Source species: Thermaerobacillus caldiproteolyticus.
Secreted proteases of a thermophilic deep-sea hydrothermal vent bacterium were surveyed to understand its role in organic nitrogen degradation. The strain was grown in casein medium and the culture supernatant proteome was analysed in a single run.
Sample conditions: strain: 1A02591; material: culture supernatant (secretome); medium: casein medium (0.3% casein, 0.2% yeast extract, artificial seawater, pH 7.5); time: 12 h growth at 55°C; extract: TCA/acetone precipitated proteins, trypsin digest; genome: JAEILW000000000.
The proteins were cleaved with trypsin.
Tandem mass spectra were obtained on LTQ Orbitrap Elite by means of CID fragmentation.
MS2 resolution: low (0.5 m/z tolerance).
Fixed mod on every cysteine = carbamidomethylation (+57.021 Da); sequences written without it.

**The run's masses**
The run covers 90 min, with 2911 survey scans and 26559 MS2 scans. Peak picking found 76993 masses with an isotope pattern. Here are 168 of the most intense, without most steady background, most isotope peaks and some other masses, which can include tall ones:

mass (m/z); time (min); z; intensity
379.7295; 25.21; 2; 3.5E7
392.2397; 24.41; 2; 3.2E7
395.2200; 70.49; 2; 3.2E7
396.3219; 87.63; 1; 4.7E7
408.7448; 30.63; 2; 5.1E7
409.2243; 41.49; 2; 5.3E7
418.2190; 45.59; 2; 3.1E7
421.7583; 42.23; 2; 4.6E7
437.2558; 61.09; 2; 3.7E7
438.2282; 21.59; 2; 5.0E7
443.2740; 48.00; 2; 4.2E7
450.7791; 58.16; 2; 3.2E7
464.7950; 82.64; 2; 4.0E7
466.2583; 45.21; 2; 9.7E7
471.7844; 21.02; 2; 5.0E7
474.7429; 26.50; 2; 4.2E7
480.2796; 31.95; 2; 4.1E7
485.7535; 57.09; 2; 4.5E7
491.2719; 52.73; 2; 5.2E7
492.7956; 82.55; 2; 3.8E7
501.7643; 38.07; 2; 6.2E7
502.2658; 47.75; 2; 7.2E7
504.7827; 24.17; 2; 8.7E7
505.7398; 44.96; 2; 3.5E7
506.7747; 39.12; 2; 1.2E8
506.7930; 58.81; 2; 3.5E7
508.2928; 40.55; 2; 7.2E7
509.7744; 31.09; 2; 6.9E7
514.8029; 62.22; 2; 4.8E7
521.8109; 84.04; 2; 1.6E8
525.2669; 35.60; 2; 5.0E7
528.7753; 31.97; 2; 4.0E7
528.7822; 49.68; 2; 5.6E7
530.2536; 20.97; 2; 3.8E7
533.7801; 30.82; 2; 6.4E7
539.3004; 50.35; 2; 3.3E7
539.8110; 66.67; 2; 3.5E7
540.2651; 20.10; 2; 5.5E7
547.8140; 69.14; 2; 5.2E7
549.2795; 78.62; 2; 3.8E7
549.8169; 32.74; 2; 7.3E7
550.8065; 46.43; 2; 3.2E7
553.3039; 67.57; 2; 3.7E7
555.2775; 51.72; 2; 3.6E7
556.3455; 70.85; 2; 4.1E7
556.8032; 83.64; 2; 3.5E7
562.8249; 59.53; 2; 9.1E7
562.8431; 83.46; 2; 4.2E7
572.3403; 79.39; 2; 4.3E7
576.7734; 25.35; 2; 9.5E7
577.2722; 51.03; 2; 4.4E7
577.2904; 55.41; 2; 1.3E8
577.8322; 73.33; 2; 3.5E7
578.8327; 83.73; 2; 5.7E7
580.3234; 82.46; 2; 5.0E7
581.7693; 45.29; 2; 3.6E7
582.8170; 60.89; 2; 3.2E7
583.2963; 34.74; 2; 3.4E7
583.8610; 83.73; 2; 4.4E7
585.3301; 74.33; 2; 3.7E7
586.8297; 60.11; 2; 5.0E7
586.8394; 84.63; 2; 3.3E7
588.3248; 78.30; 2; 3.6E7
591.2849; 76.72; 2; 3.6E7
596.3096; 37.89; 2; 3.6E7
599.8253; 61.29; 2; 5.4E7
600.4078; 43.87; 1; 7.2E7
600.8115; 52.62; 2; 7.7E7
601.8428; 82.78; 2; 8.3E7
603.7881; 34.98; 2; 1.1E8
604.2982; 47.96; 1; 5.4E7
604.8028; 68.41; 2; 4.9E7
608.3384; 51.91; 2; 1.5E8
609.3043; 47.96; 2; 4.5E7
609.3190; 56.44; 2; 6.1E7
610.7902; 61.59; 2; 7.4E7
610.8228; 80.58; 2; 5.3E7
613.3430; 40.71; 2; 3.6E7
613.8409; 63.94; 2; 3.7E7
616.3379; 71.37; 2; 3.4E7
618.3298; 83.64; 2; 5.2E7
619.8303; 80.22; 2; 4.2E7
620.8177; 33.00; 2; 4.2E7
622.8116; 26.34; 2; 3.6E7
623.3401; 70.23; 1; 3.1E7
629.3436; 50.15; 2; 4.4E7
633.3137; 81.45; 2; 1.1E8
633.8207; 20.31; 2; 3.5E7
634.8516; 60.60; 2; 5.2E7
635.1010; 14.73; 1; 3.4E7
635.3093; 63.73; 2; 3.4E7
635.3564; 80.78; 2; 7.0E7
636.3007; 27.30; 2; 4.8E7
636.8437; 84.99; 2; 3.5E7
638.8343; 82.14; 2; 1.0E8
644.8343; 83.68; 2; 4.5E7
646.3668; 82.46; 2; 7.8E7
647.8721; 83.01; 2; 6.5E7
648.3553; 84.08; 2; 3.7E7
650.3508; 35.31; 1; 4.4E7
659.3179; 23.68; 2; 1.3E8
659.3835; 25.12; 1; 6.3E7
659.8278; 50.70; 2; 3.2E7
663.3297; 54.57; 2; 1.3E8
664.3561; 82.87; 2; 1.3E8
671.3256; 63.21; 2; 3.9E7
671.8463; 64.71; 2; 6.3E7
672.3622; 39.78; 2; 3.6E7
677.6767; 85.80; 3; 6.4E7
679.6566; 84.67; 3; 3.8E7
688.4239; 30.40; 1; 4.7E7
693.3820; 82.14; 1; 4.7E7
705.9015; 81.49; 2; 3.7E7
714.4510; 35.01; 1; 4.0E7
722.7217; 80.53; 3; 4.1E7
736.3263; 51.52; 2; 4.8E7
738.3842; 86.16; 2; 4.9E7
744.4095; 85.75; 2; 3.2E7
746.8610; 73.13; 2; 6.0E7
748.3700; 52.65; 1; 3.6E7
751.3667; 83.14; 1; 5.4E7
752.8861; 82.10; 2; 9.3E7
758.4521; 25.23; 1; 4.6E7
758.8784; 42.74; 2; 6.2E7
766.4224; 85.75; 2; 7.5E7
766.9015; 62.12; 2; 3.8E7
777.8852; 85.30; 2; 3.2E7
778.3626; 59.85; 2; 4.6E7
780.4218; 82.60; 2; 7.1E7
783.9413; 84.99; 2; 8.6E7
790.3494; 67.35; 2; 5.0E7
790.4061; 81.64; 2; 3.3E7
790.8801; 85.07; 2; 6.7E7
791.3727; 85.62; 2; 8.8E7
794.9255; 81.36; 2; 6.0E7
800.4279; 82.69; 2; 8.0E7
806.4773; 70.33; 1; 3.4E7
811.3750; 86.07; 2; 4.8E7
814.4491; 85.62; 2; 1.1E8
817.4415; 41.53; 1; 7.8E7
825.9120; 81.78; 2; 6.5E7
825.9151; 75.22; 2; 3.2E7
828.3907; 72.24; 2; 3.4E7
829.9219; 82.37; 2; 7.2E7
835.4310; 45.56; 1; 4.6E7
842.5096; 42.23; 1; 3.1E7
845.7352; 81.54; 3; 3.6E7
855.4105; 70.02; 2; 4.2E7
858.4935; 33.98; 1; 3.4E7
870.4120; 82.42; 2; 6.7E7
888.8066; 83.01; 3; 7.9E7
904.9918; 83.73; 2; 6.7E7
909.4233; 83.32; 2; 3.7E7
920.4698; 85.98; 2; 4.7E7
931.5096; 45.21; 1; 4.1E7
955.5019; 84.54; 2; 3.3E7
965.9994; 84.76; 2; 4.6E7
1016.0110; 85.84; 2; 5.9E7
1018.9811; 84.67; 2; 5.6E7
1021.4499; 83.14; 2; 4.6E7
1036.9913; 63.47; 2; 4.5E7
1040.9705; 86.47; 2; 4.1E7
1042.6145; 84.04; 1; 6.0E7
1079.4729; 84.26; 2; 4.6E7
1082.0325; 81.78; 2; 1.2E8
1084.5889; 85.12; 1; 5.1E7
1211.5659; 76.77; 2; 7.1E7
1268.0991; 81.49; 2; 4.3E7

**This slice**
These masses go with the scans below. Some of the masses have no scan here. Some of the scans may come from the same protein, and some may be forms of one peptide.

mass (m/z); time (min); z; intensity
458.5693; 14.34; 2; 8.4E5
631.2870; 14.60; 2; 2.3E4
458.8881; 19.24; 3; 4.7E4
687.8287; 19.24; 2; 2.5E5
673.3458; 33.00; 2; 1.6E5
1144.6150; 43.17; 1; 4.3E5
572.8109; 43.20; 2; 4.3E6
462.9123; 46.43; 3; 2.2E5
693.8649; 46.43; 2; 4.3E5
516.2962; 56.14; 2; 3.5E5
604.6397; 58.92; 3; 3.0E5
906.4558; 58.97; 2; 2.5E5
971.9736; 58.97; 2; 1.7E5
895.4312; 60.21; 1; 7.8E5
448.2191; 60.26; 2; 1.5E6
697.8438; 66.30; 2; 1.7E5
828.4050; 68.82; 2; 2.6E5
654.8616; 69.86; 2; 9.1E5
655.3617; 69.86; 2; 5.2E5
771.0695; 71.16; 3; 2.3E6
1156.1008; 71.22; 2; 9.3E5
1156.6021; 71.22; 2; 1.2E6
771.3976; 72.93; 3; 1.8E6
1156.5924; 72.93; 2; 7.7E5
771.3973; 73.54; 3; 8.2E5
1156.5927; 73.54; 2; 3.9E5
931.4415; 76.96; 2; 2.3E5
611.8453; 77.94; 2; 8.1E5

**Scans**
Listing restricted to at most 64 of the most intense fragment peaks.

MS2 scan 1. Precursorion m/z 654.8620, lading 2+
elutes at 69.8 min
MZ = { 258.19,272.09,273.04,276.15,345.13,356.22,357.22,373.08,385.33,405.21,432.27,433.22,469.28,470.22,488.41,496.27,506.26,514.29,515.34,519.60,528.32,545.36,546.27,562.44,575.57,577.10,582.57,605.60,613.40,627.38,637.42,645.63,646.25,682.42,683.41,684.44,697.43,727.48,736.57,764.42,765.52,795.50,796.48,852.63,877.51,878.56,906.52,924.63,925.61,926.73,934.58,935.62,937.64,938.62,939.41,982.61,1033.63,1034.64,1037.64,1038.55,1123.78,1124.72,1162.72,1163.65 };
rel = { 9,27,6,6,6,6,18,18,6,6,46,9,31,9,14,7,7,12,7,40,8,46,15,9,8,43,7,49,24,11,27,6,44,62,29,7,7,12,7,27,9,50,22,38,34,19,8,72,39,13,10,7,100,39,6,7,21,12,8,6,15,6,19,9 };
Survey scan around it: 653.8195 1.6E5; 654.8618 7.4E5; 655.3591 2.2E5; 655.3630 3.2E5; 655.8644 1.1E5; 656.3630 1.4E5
Leading candidate: VGDIELHIGVEK
Estimated confidence: 0.99
What each peak is:
ion	m/z
y2	276.15
y4	432.27
y5	545.36
y6	682.42
y7	795.50
y8	924.63
y9	1037.64
y9²⁺	519.60
y10²⁺	577.10
y11²⁺	605.60
b3	272.09
b4	385.33
b5	514.29
b6	627.38
b7	764.42
b8	877.51
b9	934.58
b10	1033.63
b11	1162.72
y2-H2O	258.19
y5-NH3	528.32
b5-H2O	496.27
a4 or y3-H2O	357.22
precursor-H2O²⁺	646.25
y4 13C	433.22
y5 13C	546.27
y6 13C	683.41
b7 13C	765.52
y7 13C	796.48
b8 13C	878.56
y8 13C	925.61
b9 13C	935.62
b10 13C	1034.64
y9 13C	1038.55
b11 13C	1163.65

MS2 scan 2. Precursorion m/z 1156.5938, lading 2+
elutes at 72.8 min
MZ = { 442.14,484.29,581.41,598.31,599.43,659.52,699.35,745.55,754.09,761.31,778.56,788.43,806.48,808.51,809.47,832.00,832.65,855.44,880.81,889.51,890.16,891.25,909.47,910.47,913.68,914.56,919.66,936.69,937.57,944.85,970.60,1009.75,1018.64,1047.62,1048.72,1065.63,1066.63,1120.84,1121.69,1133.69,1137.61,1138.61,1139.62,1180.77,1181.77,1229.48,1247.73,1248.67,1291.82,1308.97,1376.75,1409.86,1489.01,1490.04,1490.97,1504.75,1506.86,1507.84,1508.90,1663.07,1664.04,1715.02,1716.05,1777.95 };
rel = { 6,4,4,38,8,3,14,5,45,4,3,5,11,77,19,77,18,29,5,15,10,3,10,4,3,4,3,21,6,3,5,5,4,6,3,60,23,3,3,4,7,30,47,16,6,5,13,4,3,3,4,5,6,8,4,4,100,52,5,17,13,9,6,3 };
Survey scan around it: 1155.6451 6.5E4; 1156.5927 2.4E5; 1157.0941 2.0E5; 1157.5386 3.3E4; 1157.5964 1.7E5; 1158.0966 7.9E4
Leading candidate: YLEEN[Deamidated]GVPTQDEKPIPNVIR
Estimated confidence: 0.98
What each peak is:
ion	m/z
y5	598.31
y7	808.51
y8	936.69
y9	1065.63
y10	1180.77
y11	1308.97
y12	1409.86
y13	1506.86
y13²⁺	754.09
y15	1663.07
y15²⁺	832.00
y16	1777.95
y16²⁺	889.51
y18²⁺	1018.64
b7	806.48
b11	1247.73
b12	1376.75
b13	1504.75
b15	1715.02
y4-NH3	484.29
y5-NH3	581.41
y8-NH3	919.66
y9-H2O	1047.62
y11-NH3	1291.82
y13-H2O	1489.01
b7-H2O	788.43
b11-H2O	1229.48
a7	778.56
y5 13C	599.43
y7 13C	809.47
y8 13C	937.57
y9 13C	1066.63
y10 13C	1181.77
b11 13C	1248.67
y13 13C	1507.84
y15 13C	1664.04
b15 13C	1716.05

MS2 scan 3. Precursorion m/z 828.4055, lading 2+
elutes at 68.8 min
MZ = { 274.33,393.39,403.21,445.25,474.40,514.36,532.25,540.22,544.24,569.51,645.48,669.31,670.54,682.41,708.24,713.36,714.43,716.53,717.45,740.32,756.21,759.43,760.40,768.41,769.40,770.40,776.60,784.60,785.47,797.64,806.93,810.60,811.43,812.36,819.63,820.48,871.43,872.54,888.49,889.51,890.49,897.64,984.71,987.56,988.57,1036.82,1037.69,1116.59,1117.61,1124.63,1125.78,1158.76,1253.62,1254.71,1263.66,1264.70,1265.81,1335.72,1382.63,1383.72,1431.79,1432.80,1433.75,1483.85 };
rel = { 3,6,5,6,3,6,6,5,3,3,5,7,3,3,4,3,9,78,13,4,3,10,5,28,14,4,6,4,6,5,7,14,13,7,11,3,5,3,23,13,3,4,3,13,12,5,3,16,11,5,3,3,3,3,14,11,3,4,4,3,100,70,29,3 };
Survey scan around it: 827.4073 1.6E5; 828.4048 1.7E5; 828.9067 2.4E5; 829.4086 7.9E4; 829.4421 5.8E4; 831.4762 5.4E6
Leading candidate: SHPAFEVENIEEVR
Estimated confidence: 0.99
What each peak is:
ion	m/z
y2	274.33
y3	403.21
y4	532.25
y5	645.48
y6	759.43
y7	888.49
y8	987.56
y9	1116.59
y10	1263.66
y12	1431.79
y12²⁺	716.53
b5	540.22
b6	669.31
b7	768.41
b10	1124.63
b11	1253.62
b12	1382.63
y4-H2O	514.36
y7-NH3	871.43
precursor-H2O²⁺	819.63
y6 13C	760.40
b7 13C	769.40
y7 13C	889.51
y9 13C	1117.61
b10 13C	1125.78
y10 13C	1264.70
b12 13C	1383.72
y12 13C	1432.80

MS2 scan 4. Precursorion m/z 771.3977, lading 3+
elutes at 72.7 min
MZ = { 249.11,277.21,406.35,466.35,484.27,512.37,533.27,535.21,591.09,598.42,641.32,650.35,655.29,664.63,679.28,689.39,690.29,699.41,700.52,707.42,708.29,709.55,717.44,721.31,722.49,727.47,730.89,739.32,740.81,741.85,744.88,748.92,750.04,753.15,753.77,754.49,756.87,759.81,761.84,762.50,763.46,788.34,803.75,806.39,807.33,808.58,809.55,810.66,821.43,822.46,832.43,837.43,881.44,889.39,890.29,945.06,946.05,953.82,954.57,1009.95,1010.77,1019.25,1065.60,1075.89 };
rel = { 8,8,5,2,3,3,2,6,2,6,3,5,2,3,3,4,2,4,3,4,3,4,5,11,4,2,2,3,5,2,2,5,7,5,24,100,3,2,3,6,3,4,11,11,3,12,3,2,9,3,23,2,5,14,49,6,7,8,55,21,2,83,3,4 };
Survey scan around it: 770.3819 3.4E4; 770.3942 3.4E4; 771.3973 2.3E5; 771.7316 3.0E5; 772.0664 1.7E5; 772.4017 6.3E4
The same neutral mass as scan 2, in a different charge state and at about the same time. Recurring here: that scan's b7, y5, y7, y9, y13²⁺, y15²⁺ and y16²⁺.
Leading candidate: YLEEN[Deamidated]GVPTQDEKPIPNVIR
Estimated confidence: 0.95
What each peak is:
ion	m/z
y5	598.42
y7	808.58
y9	1065.60
y13²⁺	753.77
y14²⁺	803.75
y15²⁺	832.43
y16²⁺	889.39
y17²⁺	953.82
b2	277.21
b3	406.35
b4	535.21
b5	650.35
b6	707.42
b7	806.39
a2	249.11
b7 13C	807.33
y7 13C	809.55

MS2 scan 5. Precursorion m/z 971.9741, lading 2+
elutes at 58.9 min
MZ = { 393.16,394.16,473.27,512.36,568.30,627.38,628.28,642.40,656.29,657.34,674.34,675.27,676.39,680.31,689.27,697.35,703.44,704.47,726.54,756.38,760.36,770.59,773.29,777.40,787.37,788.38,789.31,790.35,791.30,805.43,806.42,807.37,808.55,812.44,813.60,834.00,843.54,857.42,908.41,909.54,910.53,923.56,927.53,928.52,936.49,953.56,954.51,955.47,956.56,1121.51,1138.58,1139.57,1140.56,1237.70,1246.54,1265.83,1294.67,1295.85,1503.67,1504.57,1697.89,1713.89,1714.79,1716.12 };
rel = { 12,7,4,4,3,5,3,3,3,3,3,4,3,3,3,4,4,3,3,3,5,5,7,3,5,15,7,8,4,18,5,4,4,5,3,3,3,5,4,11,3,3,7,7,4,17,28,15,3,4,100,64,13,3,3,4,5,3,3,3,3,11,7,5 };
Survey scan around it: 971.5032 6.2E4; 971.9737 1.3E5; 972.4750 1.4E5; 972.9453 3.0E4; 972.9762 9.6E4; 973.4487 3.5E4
Leading candidate: YLEENGVPTQDEKPIPN
Estimated confidence: 0.99
What each peak is:
ion	m/z
y5	568.30
y6	697.35
y7	812.44
y10	1138.58
y11	1237.70
y12	1294.67
y15²⁺	834.00
b7	805.43
b11	1246.54
b13	1503.67
b15	1713.89
y6-NH3	680.31
y8-NH3	923.56
y10-NH3	1121.51
b6-NH3	689.27
b7-H2O	787.37
b7-NH3	788.38
a7	777.40
b7-NH3 13C	789.31
b7 13C	806.42
y7 13C	813.60
y10 13C	1139.57
y12 13C	1295.85
b13 13C	1504.57
b15 13C	1714.79

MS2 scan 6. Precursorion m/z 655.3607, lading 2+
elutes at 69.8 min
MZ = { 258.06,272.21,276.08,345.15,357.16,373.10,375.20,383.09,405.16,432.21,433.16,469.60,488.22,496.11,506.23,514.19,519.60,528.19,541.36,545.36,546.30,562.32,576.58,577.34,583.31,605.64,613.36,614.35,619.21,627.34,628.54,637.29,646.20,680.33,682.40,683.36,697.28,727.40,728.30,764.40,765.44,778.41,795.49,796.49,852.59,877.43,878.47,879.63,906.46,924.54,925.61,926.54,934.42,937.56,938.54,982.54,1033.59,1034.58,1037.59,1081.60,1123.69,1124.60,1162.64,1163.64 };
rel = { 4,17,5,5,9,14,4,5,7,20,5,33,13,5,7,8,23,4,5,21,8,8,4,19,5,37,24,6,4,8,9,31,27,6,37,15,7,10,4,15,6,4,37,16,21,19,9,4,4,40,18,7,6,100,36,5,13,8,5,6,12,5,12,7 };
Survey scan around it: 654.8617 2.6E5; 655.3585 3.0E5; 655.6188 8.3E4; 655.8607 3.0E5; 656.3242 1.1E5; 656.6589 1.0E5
Leading candidate: VGDIELHIGVEK selected as M+1
Estimated confidence: 0.99
What each peak is:
ion	m/z
y2	276.08
y3	375.20
y4	432.21
y5	545.36
y6	682.40
y7	795.49
y8	924.54
y9	1037.59
y9²⁺	519.60
y11²⁺	605.64
b3	272.21
b5	514.19
b6	627.34
b7	764.40
b8	877.43
b9	934.42
b10	1033.59
b11	1162.64
y2-H2O	258.06
y7-NH3	778.41
a4 or y3-H2O	357.16
precursor-H2O²⁺	646.20
y4 13C	433.16
y5 13C	546.30
y6 13C	683.36
b7 13C	765.44
y7 13C	796.49
b8 13C	878.47
y8 13C	925.61
b10 13C	1034.58
b11 13C	1163.64

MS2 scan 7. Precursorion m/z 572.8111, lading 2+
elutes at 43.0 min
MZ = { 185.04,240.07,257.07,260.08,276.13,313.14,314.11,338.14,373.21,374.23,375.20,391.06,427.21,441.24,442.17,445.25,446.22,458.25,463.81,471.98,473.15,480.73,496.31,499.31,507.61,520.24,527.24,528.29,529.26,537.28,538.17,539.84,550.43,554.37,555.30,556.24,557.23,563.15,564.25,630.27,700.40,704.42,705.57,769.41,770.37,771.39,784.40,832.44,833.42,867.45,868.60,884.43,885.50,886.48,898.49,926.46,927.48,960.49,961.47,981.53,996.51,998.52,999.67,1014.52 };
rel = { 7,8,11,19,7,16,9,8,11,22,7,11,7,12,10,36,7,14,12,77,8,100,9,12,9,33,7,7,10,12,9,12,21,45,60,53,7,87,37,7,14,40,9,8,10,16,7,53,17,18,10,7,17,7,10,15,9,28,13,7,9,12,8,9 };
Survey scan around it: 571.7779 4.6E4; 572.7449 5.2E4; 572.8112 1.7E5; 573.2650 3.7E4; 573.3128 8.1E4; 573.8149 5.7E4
Leading candidate: AIQQMQANLK
Estimated confidence: 0.99
What each peak is:
ion	m/z
y2	260.08
y3	374.23
y4	445.25
y6	704.42
y7	832.44
y8	960.49
y8²⁺	480.73
y9²⁺	537.28
b2	185.04
b3	313.14
b4	441.24
b6	700.40
b7	771.39
b8	885.50
b9	998.52
y4-H2O	427.21
b5-H2O	554.37
b8-H2O	867.45
b9-NH3	981.53
y3 13C	375.20
y4 13C	446.22
y6 13C	705.57
y7 13C	833.42
b8-H2O 13C	868.60
b8 13C	886.48
y8 13C	961.47
b9 13C	999.67

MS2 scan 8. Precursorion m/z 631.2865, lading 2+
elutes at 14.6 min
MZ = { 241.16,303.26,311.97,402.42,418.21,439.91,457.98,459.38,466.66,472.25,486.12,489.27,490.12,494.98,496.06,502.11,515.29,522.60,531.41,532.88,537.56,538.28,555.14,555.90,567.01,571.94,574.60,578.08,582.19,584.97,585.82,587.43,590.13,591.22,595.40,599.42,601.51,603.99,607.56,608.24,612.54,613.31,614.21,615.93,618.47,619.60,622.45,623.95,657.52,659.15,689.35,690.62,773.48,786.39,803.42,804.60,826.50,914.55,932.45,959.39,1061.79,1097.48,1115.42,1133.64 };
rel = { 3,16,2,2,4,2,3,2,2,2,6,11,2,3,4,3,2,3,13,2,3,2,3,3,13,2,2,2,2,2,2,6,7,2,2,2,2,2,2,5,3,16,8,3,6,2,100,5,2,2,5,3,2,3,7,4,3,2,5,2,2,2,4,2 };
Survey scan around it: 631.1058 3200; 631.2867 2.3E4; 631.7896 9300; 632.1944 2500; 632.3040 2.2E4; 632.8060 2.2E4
Leading candidate: EAEENAEADRK
Estimated confidence: 0.99
What each peak is:
ion	m/z
y2	303.26
y3	418.21
y4	489.27
y6	689.35
y7	803.42
y8	932.45
y9²⁺	531.41
y10²⁺	567.01
b9	959.39
b10	1115.42
y7-NH3	786.39
b5-H2O	555.14
b10-H2O	1097.48
precursor-H2O²⁺	622.45
y4 13C	490.12
y7 13C	804.60

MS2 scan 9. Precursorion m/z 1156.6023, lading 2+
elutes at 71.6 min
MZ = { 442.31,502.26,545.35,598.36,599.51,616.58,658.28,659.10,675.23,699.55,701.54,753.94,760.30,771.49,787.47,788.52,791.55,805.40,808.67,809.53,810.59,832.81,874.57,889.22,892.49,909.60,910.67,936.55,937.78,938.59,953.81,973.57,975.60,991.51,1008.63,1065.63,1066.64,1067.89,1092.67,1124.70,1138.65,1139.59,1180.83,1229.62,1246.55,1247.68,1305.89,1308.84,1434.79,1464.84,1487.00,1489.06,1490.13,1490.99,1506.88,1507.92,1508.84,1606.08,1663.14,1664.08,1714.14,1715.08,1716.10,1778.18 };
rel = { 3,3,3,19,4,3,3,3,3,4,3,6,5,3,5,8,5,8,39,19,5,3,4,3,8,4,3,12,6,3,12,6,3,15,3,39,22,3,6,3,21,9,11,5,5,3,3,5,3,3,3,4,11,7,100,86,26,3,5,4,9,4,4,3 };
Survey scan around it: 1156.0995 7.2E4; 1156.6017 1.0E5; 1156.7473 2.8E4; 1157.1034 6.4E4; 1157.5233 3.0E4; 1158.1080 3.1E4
Leading candidate: YLEENGVPTQDEKPIPNVIR selected as M+1
Estimated confidence: 0.99
What each peak is:
ion	m/z
y5	598.36
y7	808.67
y8	936.55
y9	1065.63
y10	1180.83
y11	1308.84
y13	1506.88
y13²⁺	753.94
y16²⁺	889.22
y17²⁺	953.81
b7	805.40
b11	1246.55
y7-NH3	791.55
b7-H2O	787.47
b7-NH3	788.52
b11-NH3	1229.62
a8	874.57
a9	975.60
y5 13C	599.51
y7 13C	809.53
y9 13C	1066.64
b11 13C	1247.68
y13 13C	1507.92

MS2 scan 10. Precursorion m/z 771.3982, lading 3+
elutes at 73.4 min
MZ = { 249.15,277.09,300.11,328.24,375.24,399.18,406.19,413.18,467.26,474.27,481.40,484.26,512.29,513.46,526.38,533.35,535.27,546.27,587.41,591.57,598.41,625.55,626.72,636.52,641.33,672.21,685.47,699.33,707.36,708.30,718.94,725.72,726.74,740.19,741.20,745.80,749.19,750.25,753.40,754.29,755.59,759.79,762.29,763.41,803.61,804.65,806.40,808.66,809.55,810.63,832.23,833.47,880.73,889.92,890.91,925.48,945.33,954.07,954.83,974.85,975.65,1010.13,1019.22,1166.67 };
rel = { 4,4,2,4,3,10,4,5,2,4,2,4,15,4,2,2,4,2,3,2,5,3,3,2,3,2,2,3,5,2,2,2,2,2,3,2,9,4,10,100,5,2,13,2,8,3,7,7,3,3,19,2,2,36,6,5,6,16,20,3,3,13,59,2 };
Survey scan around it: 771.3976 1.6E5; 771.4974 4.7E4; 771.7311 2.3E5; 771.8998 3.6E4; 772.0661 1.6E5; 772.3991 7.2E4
Same neutral mass as scan 2, at another charge. Recurring here: scan 2's b7, y5, y7, y13²⁺, y15²⁺ and y16²⁺.
Leading candidate: YLEEN[Deamidated]GVPTQDEKPIPNVIR
Estimated confidence: 0.85
Other contenders: something unlisted (confidence 0.15)
What each peak is:
ion	m/z
y5	598.41
y7	808.66
y13²⁺	754.29
y14²⁺	803.61
y15²⁺	832.23
y16²⁺	889.92
y17²⁺	954.07
b3	406.19
b4	535.27
b6	707.36
b7	806.40
a2	249.15
b6 13C	708.30
y7 13C	809.55

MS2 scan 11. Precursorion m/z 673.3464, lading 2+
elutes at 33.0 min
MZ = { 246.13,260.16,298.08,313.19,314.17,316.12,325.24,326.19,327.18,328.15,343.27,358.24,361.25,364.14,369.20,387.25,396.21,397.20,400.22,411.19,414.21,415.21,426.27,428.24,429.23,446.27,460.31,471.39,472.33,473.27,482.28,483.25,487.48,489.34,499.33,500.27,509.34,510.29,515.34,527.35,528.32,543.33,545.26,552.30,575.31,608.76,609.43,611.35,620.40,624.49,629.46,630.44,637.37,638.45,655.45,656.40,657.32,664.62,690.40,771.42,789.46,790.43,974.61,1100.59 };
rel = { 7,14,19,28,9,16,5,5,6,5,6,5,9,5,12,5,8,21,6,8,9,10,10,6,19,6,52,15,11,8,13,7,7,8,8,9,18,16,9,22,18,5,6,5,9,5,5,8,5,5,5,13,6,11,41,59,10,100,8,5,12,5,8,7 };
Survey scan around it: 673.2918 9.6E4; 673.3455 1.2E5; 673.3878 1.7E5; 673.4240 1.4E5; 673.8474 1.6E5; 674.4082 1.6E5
Leading candidate: ELEGKVDEAEVK
Estimated confidence: 0.99
What each peak is:
ion	m/z
y2	246.13
y4	446.27
y5	575.31
y6	690.40
y7	789.46
y9	974.61
y10²⁺	552.30
b4	429.23
b6	656.40
b10	1100.59
y3-NH3	358.24
y4-H2O	428.24
b4-H2O	411.19
b6-H2O	638.45
precursor-H2O²⁺	664.62
b6 13C	657.32
y7 13C	790.43

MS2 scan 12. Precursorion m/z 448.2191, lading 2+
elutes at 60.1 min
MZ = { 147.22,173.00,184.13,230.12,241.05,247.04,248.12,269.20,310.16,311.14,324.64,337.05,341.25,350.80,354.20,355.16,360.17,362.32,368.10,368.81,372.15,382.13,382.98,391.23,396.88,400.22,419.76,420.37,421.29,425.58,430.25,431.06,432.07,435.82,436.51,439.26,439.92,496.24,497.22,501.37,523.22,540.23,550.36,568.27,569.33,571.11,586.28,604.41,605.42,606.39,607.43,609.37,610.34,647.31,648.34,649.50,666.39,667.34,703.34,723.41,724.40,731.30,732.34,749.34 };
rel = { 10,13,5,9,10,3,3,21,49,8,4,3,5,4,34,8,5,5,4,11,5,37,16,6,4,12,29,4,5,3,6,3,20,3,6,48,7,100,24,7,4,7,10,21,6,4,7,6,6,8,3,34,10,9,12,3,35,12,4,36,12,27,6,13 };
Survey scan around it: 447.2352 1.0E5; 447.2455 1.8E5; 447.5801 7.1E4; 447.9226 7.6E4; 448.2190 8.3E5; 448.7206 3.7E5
Leading candidate: GN[Deamidated]GGLWYK
Estimated confidence: 0.99
What each peak is:
ion	m/z
y1	147.22
y2	310.16
y3	496.24
y4	609.37
y5	666.39
y6	723.41
y7²⁺	419.76
b2	173.00
b3	230.12
b5	400.22
b6	586.28
b7	749.34
y5-H2O	648.34
b4-H2O	269.20
b5-H2O	382.13
b6-H2O	568.27
b7-H2O	731.30
precursor-H2O²⁺	439.26
y3 13C	497.22
y4 13C	610.34
y5-H2O 13C	649.50
y5 13C	667.34
y6 13C	724.40

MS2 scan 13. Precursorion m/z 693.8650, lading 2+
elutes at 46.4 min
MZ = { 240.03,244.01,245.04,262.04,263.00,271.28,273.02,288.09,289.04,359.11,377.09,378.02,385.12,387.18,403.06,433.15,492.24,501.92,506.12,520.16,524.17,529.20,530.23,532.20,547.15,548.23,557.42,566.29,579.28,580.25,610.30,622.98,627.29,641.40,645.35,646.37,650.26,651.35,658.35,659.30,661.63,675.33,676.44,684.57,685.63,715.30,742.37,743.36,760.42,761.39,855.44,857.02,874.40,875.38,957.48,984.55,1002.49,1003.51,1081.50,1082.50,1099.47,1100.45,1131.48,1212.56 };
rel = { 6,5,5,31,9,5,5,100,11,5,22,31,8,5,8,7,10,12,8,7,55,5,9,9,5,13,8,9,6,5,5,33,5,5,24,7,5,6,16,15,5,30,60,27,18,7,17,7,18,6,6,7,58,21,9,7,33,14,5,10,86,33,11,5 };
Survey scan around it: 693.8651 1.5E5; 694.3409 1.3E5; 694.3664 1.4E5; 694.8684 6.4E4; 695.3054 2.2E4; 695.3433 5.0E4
Leading candidate: AALEKNDIEDIR
Estimated confidence: 0.99
What each peak is:
ion	m/z
y2	288.09
y3	403.06
y4	532.20
y5	645.35
y6	760.42
y7	874.40
y8	1002.49
y8²⁺	501.92
y9	1131.48
y9²⁺	566.29
y10²⁺	622.98
y11²⁺	658.35
b4	385.12
b7	742.37
b8	855.44
b10	1099.47
b11	1212.56
b6-NH3	610.30
b10-H2O	1081.50
b10-NH3	1082.50
y5 13C	646.37
y6 13C	761.39
y7 13C	875.38
y8 13C	1003.51
b10 13C	1100.45

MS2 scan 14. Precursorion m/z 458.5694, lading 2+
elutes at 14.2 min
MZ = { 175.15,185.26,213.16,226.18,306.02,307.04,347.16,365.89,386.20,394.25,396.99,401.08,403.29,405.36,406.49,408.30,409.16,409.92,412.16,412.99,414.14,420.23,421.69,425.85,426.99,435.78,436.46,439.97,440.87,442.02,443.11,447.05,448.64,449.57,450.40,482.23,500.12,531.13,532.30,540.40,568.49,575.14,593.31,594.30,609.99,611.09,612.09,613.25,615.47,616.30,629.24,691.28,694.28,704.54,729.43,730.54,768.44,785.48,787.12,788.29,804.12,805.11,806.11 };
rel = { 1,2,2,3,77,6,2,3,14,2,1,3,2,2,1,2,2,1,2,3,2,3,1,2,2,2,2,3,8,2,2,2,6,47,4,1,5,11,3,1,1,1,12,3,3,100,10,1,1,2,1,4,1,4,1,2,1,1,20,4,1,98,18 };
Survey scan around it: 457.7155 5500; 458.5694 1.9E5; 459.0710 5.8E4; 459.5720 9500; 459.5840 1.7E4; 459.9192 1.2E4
Leading candidate: none found

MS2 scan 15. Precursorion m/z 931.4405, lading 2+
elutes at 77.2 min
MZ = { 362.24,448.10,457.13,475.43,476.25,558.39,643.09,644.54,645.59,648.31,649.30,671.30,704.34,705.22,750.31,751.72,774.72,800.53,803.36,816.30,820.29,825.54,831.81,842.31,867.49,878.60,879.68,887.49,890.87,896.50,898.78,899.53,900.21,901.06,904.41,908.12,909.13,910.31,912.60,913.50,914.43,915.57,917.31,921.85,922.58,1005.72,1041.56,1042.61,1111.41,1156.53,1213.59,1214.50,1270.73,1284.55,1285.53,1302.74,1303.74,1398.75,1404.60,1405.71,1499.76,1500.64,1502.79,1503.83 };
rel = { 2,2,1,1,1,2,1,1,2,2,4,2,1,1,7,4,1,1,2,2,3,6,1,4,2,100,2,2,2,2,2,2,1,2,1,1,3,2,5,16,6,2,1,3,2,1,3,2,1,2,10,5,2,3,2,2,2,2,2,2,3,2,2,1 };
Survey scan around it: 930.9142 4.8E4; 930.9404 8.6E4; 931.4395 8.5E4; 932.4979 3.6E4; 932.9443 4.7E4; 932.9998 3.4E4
Leading candidate: unidentified

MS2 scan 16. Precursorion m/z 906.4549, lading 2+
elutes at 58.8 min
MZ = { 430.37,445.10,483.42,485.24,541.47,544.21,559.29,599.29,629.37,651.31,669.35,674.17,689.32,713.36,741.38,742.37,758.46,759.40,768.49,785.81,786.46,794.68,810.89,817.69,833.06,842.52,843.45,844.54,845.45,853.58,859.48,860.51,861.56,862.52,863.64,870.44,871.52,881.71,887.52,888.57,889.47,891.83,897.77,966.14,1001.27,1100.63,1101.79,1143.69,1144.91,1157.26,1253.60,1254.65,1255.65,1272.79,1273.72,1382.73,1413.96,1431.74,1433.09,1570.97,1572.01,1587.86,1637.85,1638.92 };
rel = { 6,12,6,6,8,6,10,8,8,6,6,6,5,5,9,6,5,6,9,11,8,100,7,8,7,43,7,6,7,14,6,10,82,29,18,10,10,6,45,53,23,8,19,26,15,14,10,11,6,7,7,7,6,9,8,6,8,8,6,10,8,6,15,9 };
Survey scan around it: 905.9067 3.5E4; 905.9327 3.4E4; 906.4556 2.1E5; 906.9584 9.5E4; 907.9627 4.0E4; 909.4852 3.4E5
Compared with scan 3, the neutral mass is about 156.10 Da heavier. The peaks in common include scan 3's b6, b7, b11 and b12. Shifted by that mass: that scan's y2 to 430.37 (y3 here), y3 to 559.29 (y4 here), y8 to 1143.69 (y9 here), y9 to 1272.79 (y10 here), y12 to 1587.86 (y13 here).
Leading candidate: SHPAFEVENIEEVRR
Estimated confidence: 0.99
What each peak is:
ion	m/z
y3	430.37
y4	559.29
y9	1143.69
y10	1272.79
y13	1587.86
y13²⁺	794.68
b6	669.35
b7	768.49
b11	1253.60
b12	1382.73
b13²⁺	741.38
b14	1637.85
y4-H2O	541.47
y10-H2O	1254.65
y13-NH3	1570.97
b6-H2O	651.31
precursor-H2O²⁺	897.77
y10 13C	1273.72
y13-NH3 13C	1572.01
b14 13C	1638.92

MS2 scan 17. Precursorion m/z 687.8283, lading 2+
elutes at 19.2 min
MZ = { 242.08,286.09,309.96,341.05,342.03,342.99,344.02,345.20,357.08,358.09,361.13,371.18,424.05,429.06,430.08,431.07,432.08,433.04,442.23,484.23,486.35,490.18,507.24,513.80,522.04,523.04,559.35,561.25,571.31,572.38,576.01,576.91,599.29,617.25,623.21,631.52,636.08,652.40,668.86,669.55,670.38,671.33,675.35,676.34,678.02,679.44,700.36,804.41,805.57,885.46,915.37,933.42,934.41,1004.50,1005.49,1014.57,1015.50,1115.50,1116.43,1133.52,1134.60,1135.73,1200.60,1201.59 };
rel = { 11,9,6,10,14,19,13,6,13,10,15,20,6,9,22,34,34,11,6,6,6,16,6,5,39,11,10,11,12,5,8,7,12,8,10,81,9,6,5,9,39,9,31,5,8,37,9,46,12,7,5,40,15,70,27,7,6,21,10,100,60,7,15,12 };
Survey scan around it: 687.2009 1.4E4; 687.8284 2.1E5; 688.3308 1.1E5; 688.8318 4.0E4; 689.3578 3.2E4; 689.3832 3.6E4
Leading candidate: IKEAEENAEADR
Estimated confidence: 0.99
What each peak is:
ion	m/z
y3	361.13
y4	490.18
y5	561.25
y6	675.35
y7	804.41
y8	933.42
y9	1004.50
y10	1133.52
y11²⁺	631.52
b2	242.08
b3	371.18
b4	442.23
b5	571.31
b6	700.36
b8	885.46
b9	1014.57
b11	1200.60
y8-H2O	915.37
y10-H2O	1115.50
b5 13C	572.38
y6 13C	676.34
y7 13C	805.57
y8 13C	934.41
y9 13C	1005.49
b9 13C	1015.50
y10-H2O 13C	1116.43
y10 13C	1134.60
b11 13C	1201.59

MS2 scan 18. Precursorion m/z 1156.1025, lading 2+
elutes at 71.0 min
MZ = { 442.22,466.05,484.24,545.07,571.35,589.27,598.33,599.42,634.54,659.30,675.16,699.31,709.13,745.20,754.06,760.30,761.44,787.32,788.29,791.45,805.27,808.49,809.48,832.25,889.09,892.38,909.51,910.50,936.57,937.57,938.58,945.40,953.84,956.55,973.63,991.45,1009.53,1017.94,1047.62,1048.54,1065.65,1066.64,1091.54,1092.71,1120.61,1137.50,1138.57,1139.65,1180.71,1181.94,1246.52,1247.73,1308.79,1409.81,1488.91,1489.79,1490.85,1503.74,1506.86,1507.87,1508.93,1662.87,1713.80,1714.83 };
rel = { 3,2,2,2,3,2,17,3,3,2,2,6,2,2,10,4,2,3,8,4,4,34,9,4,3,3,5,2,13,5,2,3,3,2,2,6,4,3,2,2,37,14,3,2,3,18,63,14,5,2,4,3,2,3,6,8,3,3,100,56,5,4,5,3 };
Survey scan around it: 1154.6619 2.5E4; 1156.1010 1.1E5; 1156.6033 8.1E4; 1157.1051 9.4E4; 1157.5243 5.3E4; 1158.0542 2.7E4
Relative to scan 4, the neutral mass is about 0.98 Da lighter. Recurring here: scan 4's y5, y7, y9, y13²⁺ and y16²⁺.
Leading candidate: YLEENGVPTQDEKPIPNVIR
Estimated confidence: 0.99
What each peak is:
ion	m/z
y5	598.33
y7	808.49
y8	936.57
y9	1065.65
y10	1180.71
y12	1409.81
y13	1506.86
y13²⁺	754.06
y15	1662.87
y16²⁺	889.09
y18²⁺	1017.94
b7	805.27
b11	1246.52
b13	1503.74
b15	1713.80
y4-NH3	484.24
y7-NH3	791.45
y9-H2O	1047.62
y13-H2O	1488.91
y13-NH3	1489.79
b7-H2O	787.32
b7-NH3	788.29
y5 13C	599.42
y7 13C	809.48
y8 13C	937.57
y9 13C	1066.64
y13-NH3 13C	1490.85
y13 13C	1507.87
b15 13C	1714.83

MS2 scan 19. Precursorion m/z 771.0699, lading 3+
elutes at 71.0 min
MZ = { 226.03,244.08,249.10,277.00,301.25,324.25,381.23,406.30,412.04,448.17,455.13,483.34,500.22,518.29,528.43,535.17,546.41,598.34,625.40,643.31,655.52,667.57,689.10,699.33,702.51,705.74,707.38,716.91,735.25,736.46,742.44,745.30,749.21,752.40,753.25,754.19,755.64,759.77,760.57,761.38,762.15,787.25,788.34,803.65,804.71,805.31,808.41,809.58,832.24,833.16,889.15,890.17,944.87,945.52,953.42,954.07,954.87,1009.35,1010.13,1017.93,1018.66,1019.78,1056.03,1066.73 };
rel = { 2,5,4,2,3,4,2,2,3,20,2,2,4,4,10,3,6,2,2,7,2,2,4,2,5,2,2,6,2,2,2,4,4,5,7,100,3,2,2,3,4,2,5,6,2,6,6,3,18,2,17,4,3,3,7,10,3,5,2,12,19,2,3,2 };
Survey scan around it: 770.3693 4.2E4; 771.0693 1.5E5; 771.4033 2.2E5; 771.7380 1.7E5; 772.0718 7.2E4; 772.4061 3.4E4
The same neutral mass as scan 18, at another charge and at about the same time. Shared peaks include that scan's b7, y5, y7, y13²⁺, y16²⁺ and y18²⁺.
Leading candidate: YLEENGVPTQDEKPIPNVIR
Estimated confidence: 0.90
What each peak is:
ion	m/z
y5	598.34
y7	808.41
y13²⁺	754.19
y14²⁺	803.65
y15²⁺	832.24
y16²⁺	889.15
y18²⁺	1017.93
b3	406.30
b4	535.17
b7	805.31
b13²⁺	752.40
y4-H2O	483.34
b7-NH3	788.34
a2	249.10
y7 13C	809.58

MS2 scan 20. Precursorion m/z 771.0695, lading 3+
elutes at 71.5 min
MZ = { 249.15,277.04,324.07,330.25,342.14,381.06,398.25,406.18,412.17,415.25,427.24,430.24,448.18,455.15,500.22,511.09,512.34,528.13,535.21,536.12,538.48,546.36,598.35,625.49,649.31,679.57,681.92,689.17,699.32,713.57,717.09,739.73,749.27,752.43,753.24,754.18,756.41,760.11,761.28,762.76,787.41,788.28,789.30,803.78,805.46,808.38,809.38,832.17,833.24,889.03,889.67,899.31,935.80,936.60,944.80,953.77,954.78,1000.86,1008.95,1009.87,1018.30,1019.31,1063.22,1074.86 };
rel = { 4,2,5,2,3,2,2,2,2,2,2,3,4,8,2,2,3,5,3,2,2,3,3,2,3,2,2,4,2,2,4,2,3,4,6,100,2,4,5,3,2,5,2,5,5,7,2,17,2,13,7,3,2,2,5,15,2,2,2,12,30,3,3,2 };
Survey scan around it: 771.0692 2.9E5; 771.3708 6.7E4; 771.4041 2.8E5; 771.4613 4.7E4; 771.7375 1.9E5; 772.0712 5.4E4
Same precursor as scan 19. The peaks in common include scan 19's b7, b13²⁺, y5, y7, y13²⁺, y15²⁺, y16²⁺ and y18²⁺.
Leading candidate: YLEENGVPTQDEKPIPNVIR
Estimated confidence: 0.99
What each peak is:
ion	m/z
y5	598.35
y7	808.38
y8	936.60
y13²⁺	754.18
y15²⁺	832.17
y16²⁺	889.03
y17²⁺	953.77
y18²⁺	1018.30
b3	406.18
b4	535.21
b5	649.31
b7	805.46
b13²⁺	752.43
y18-NH3²⁺	1009.87
a2	249.15
y7 13C	809.38

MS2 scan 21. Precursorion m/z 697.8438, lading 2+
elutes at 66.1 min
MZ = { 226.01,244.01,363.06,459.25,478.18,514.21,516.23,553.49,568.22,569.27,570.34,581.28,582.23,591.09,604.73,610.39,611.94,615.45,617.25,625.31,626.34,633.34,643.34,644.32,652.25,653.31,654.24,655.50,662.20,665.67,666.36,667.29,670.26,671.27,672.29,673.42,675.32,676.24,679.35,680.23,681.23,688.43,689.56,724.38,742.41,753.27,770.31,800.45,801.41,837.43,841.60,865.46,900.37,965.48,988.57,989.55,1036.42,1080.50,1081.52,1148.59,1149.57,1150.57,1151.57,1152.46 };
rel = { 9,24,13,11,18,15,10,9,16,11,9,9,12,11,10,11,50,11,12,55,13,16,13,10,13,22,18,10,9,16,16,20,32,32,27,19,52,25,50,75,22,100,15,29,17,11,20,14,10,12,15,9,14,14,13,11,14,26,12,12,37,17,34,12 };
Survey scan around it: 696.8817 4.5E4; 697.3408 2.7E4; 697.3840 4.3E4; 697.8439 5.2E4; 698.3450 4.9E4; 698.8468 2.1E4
Leading candidate: NEADQLVFTTEK
Estimated confidence: 0.99
What each peak is:
ion	m/z
y4	478.18
y5	625.31
y6	724.38
y7	837.43
y8	965.48
y9	1080.50
y10	1151.57
b2	244.01
b6	671.27
b7	770.31
b2-H2O	226.01
b6-H2O	653.31
b7-NH3	753.27
b8-NH3	900.37
precursor-H2O²⁺	688.43
y5 13C	626.34
y9 13C	1081.52
y10 13C	1152.46

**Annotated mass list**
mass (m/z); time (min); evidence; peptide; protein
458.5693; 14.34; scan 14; not assigned; -
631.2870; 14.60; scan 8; EAEENAEADRK; dnaK
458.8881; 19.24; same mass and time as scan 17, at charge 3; IKEAEENAEADR; dnaK
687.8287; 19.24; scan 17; IKEAEENAEADR; dnaK
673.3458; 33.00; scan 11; ELEGKVDEAEVK; dnaK
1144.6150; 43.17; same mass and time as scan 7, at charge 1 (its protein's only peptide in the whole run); AIQQMQANLK; Preprotein translocase subunit YajC (A0A7W0BXI6) (rests on one peptide)
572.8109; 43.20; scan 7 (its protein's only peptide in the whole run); AIQQMQANLK; Preprotein translocase subunit YajC (A0A7W0BXI6) (rests on one peptide)
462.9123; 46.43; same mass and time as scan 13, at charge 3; AALEKNDIEDIR; dnaK
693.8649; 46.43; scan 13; AALEKNDIEDIR; dnaK
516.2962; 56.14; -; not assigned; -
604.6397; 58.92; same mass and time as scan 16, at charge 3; SHPAFEVENIEEVRR; Catechol 2,3-dioxygenase-like lactoylglutathione lyase family enzyme (A0A7W0BY06)
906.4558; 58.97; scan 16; SHPAFEVENIEEVRR; Catechol 2,3-dioxygenase-like lactoylglutathione lyase family enzyme (A0A7W0BY06)
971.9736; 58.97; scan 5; YLEENGVPTQDEKPIPN; Catechol 2,3-dioxygenase-like lactoylglutathione lyase family enzyme (A0A7W0BY06)
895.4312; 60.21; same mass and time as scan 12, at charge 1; GN[Deamidated]GGLWYK; Catechol 2,3-dioxygenase-like lactoylglutathione lyase family enzyme (A0A7W0BY06)
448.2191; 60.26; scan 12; GN[Deamidated]GGLWYK; Catechol 2,3-dioxygenase-like lactoylglutathione lyase family enzyme (A0A7W0BY06)
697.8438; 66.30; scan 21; NEADQLVFTTEK; dnaK
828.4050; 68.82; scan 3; SHPAFEVENIEEVR; Catechol 2,3-dioxygenase-like lactoylglutathione lyase family enzyme (A0A7W0BY06)
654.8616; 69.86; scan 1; VGDIELHIGVEK; Catechol 2,3-dioxygenase-like lactoylglutathione lyase family enzyme (A0A7W0BY06)
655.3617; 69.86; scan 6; VGDIELHIGVEK selected as M+1; Catechol 2,3-dioxygenase-like lactoylglutathione lyase family enzyme (A0A7W0BY06)
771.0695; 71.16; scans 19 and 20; YLEENGVPTQDEKPIPNVIR; Catechol 2,3-dioxygenase-like lactoylglutathione lyase family enzyme (A0A7W0BY06)
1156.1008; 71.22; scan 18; YLEENGVPTQDEKPIPNVIR; Catechol 2,3-dioxygenase-like lactoylglutathione lyase family enzyme (A0A7W0BY06)
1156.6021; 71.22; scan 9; YLEENGVPTQDEKPIPNVIR selected as M+1; Catechol 2,3-dioxygenase-like lactoylglutathione lyase family enzyme (A0A7W0BY06)
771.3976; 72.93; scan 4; YLEEN[Deamidated]GVPTQDEKPIPNVIR; Catechol 2,3-dioxygenase-like lactoylglutathione lyase family enzyme (A0A7W0BY06)
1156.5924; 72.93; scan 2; YLEEN[Deamidated]GVPTQDEKPIPNVIR; Catechol 2,3-dioxygenase-like lactoylglutathione lyase family enzyme (A0A7W0BY06)
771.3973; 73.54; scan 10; YLEEN[Deamidated]GVPTQDEKPIPNVIR; Catechol 2,3-dioxygenase-like lactoylglutathione lyase family enzyme (A0A7W0BY06)
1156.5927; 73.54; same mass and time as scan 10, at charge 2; YLEEN[Deamidated]GVPTQDEKPIPNVIR; Catechol 2,3-dioxygenase-like lactoylglutathione lyase family enzyme (A0A7W0BY06)
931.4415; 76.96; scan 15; not assigned; -
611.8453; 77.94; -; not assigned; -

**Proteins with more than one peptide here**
- Scans 1, 2, 3, 4, 5, 6, 9, 10, 12, 16, 18, 19 and 20: 6 peptides of Catechol 2,3-dioxygenase-like lactoylglutathione lyase family enzyme (HNR31_001894, A0A7W0BY06, Thermaerobacillus caldiproteolyticus). These scans cover residues 44-63 and 71-105 of its 126 residues.
- Scans 8, 11, 13, 17 and 21: 5 peptides of Chaperone protein DnaK (dnaK, A0A7W0BYK5, Thermaerobacillus caldiproteolyticus). These scans cover residues 486-498, 507-518, 522-533 and 544-555 of its 610 residues.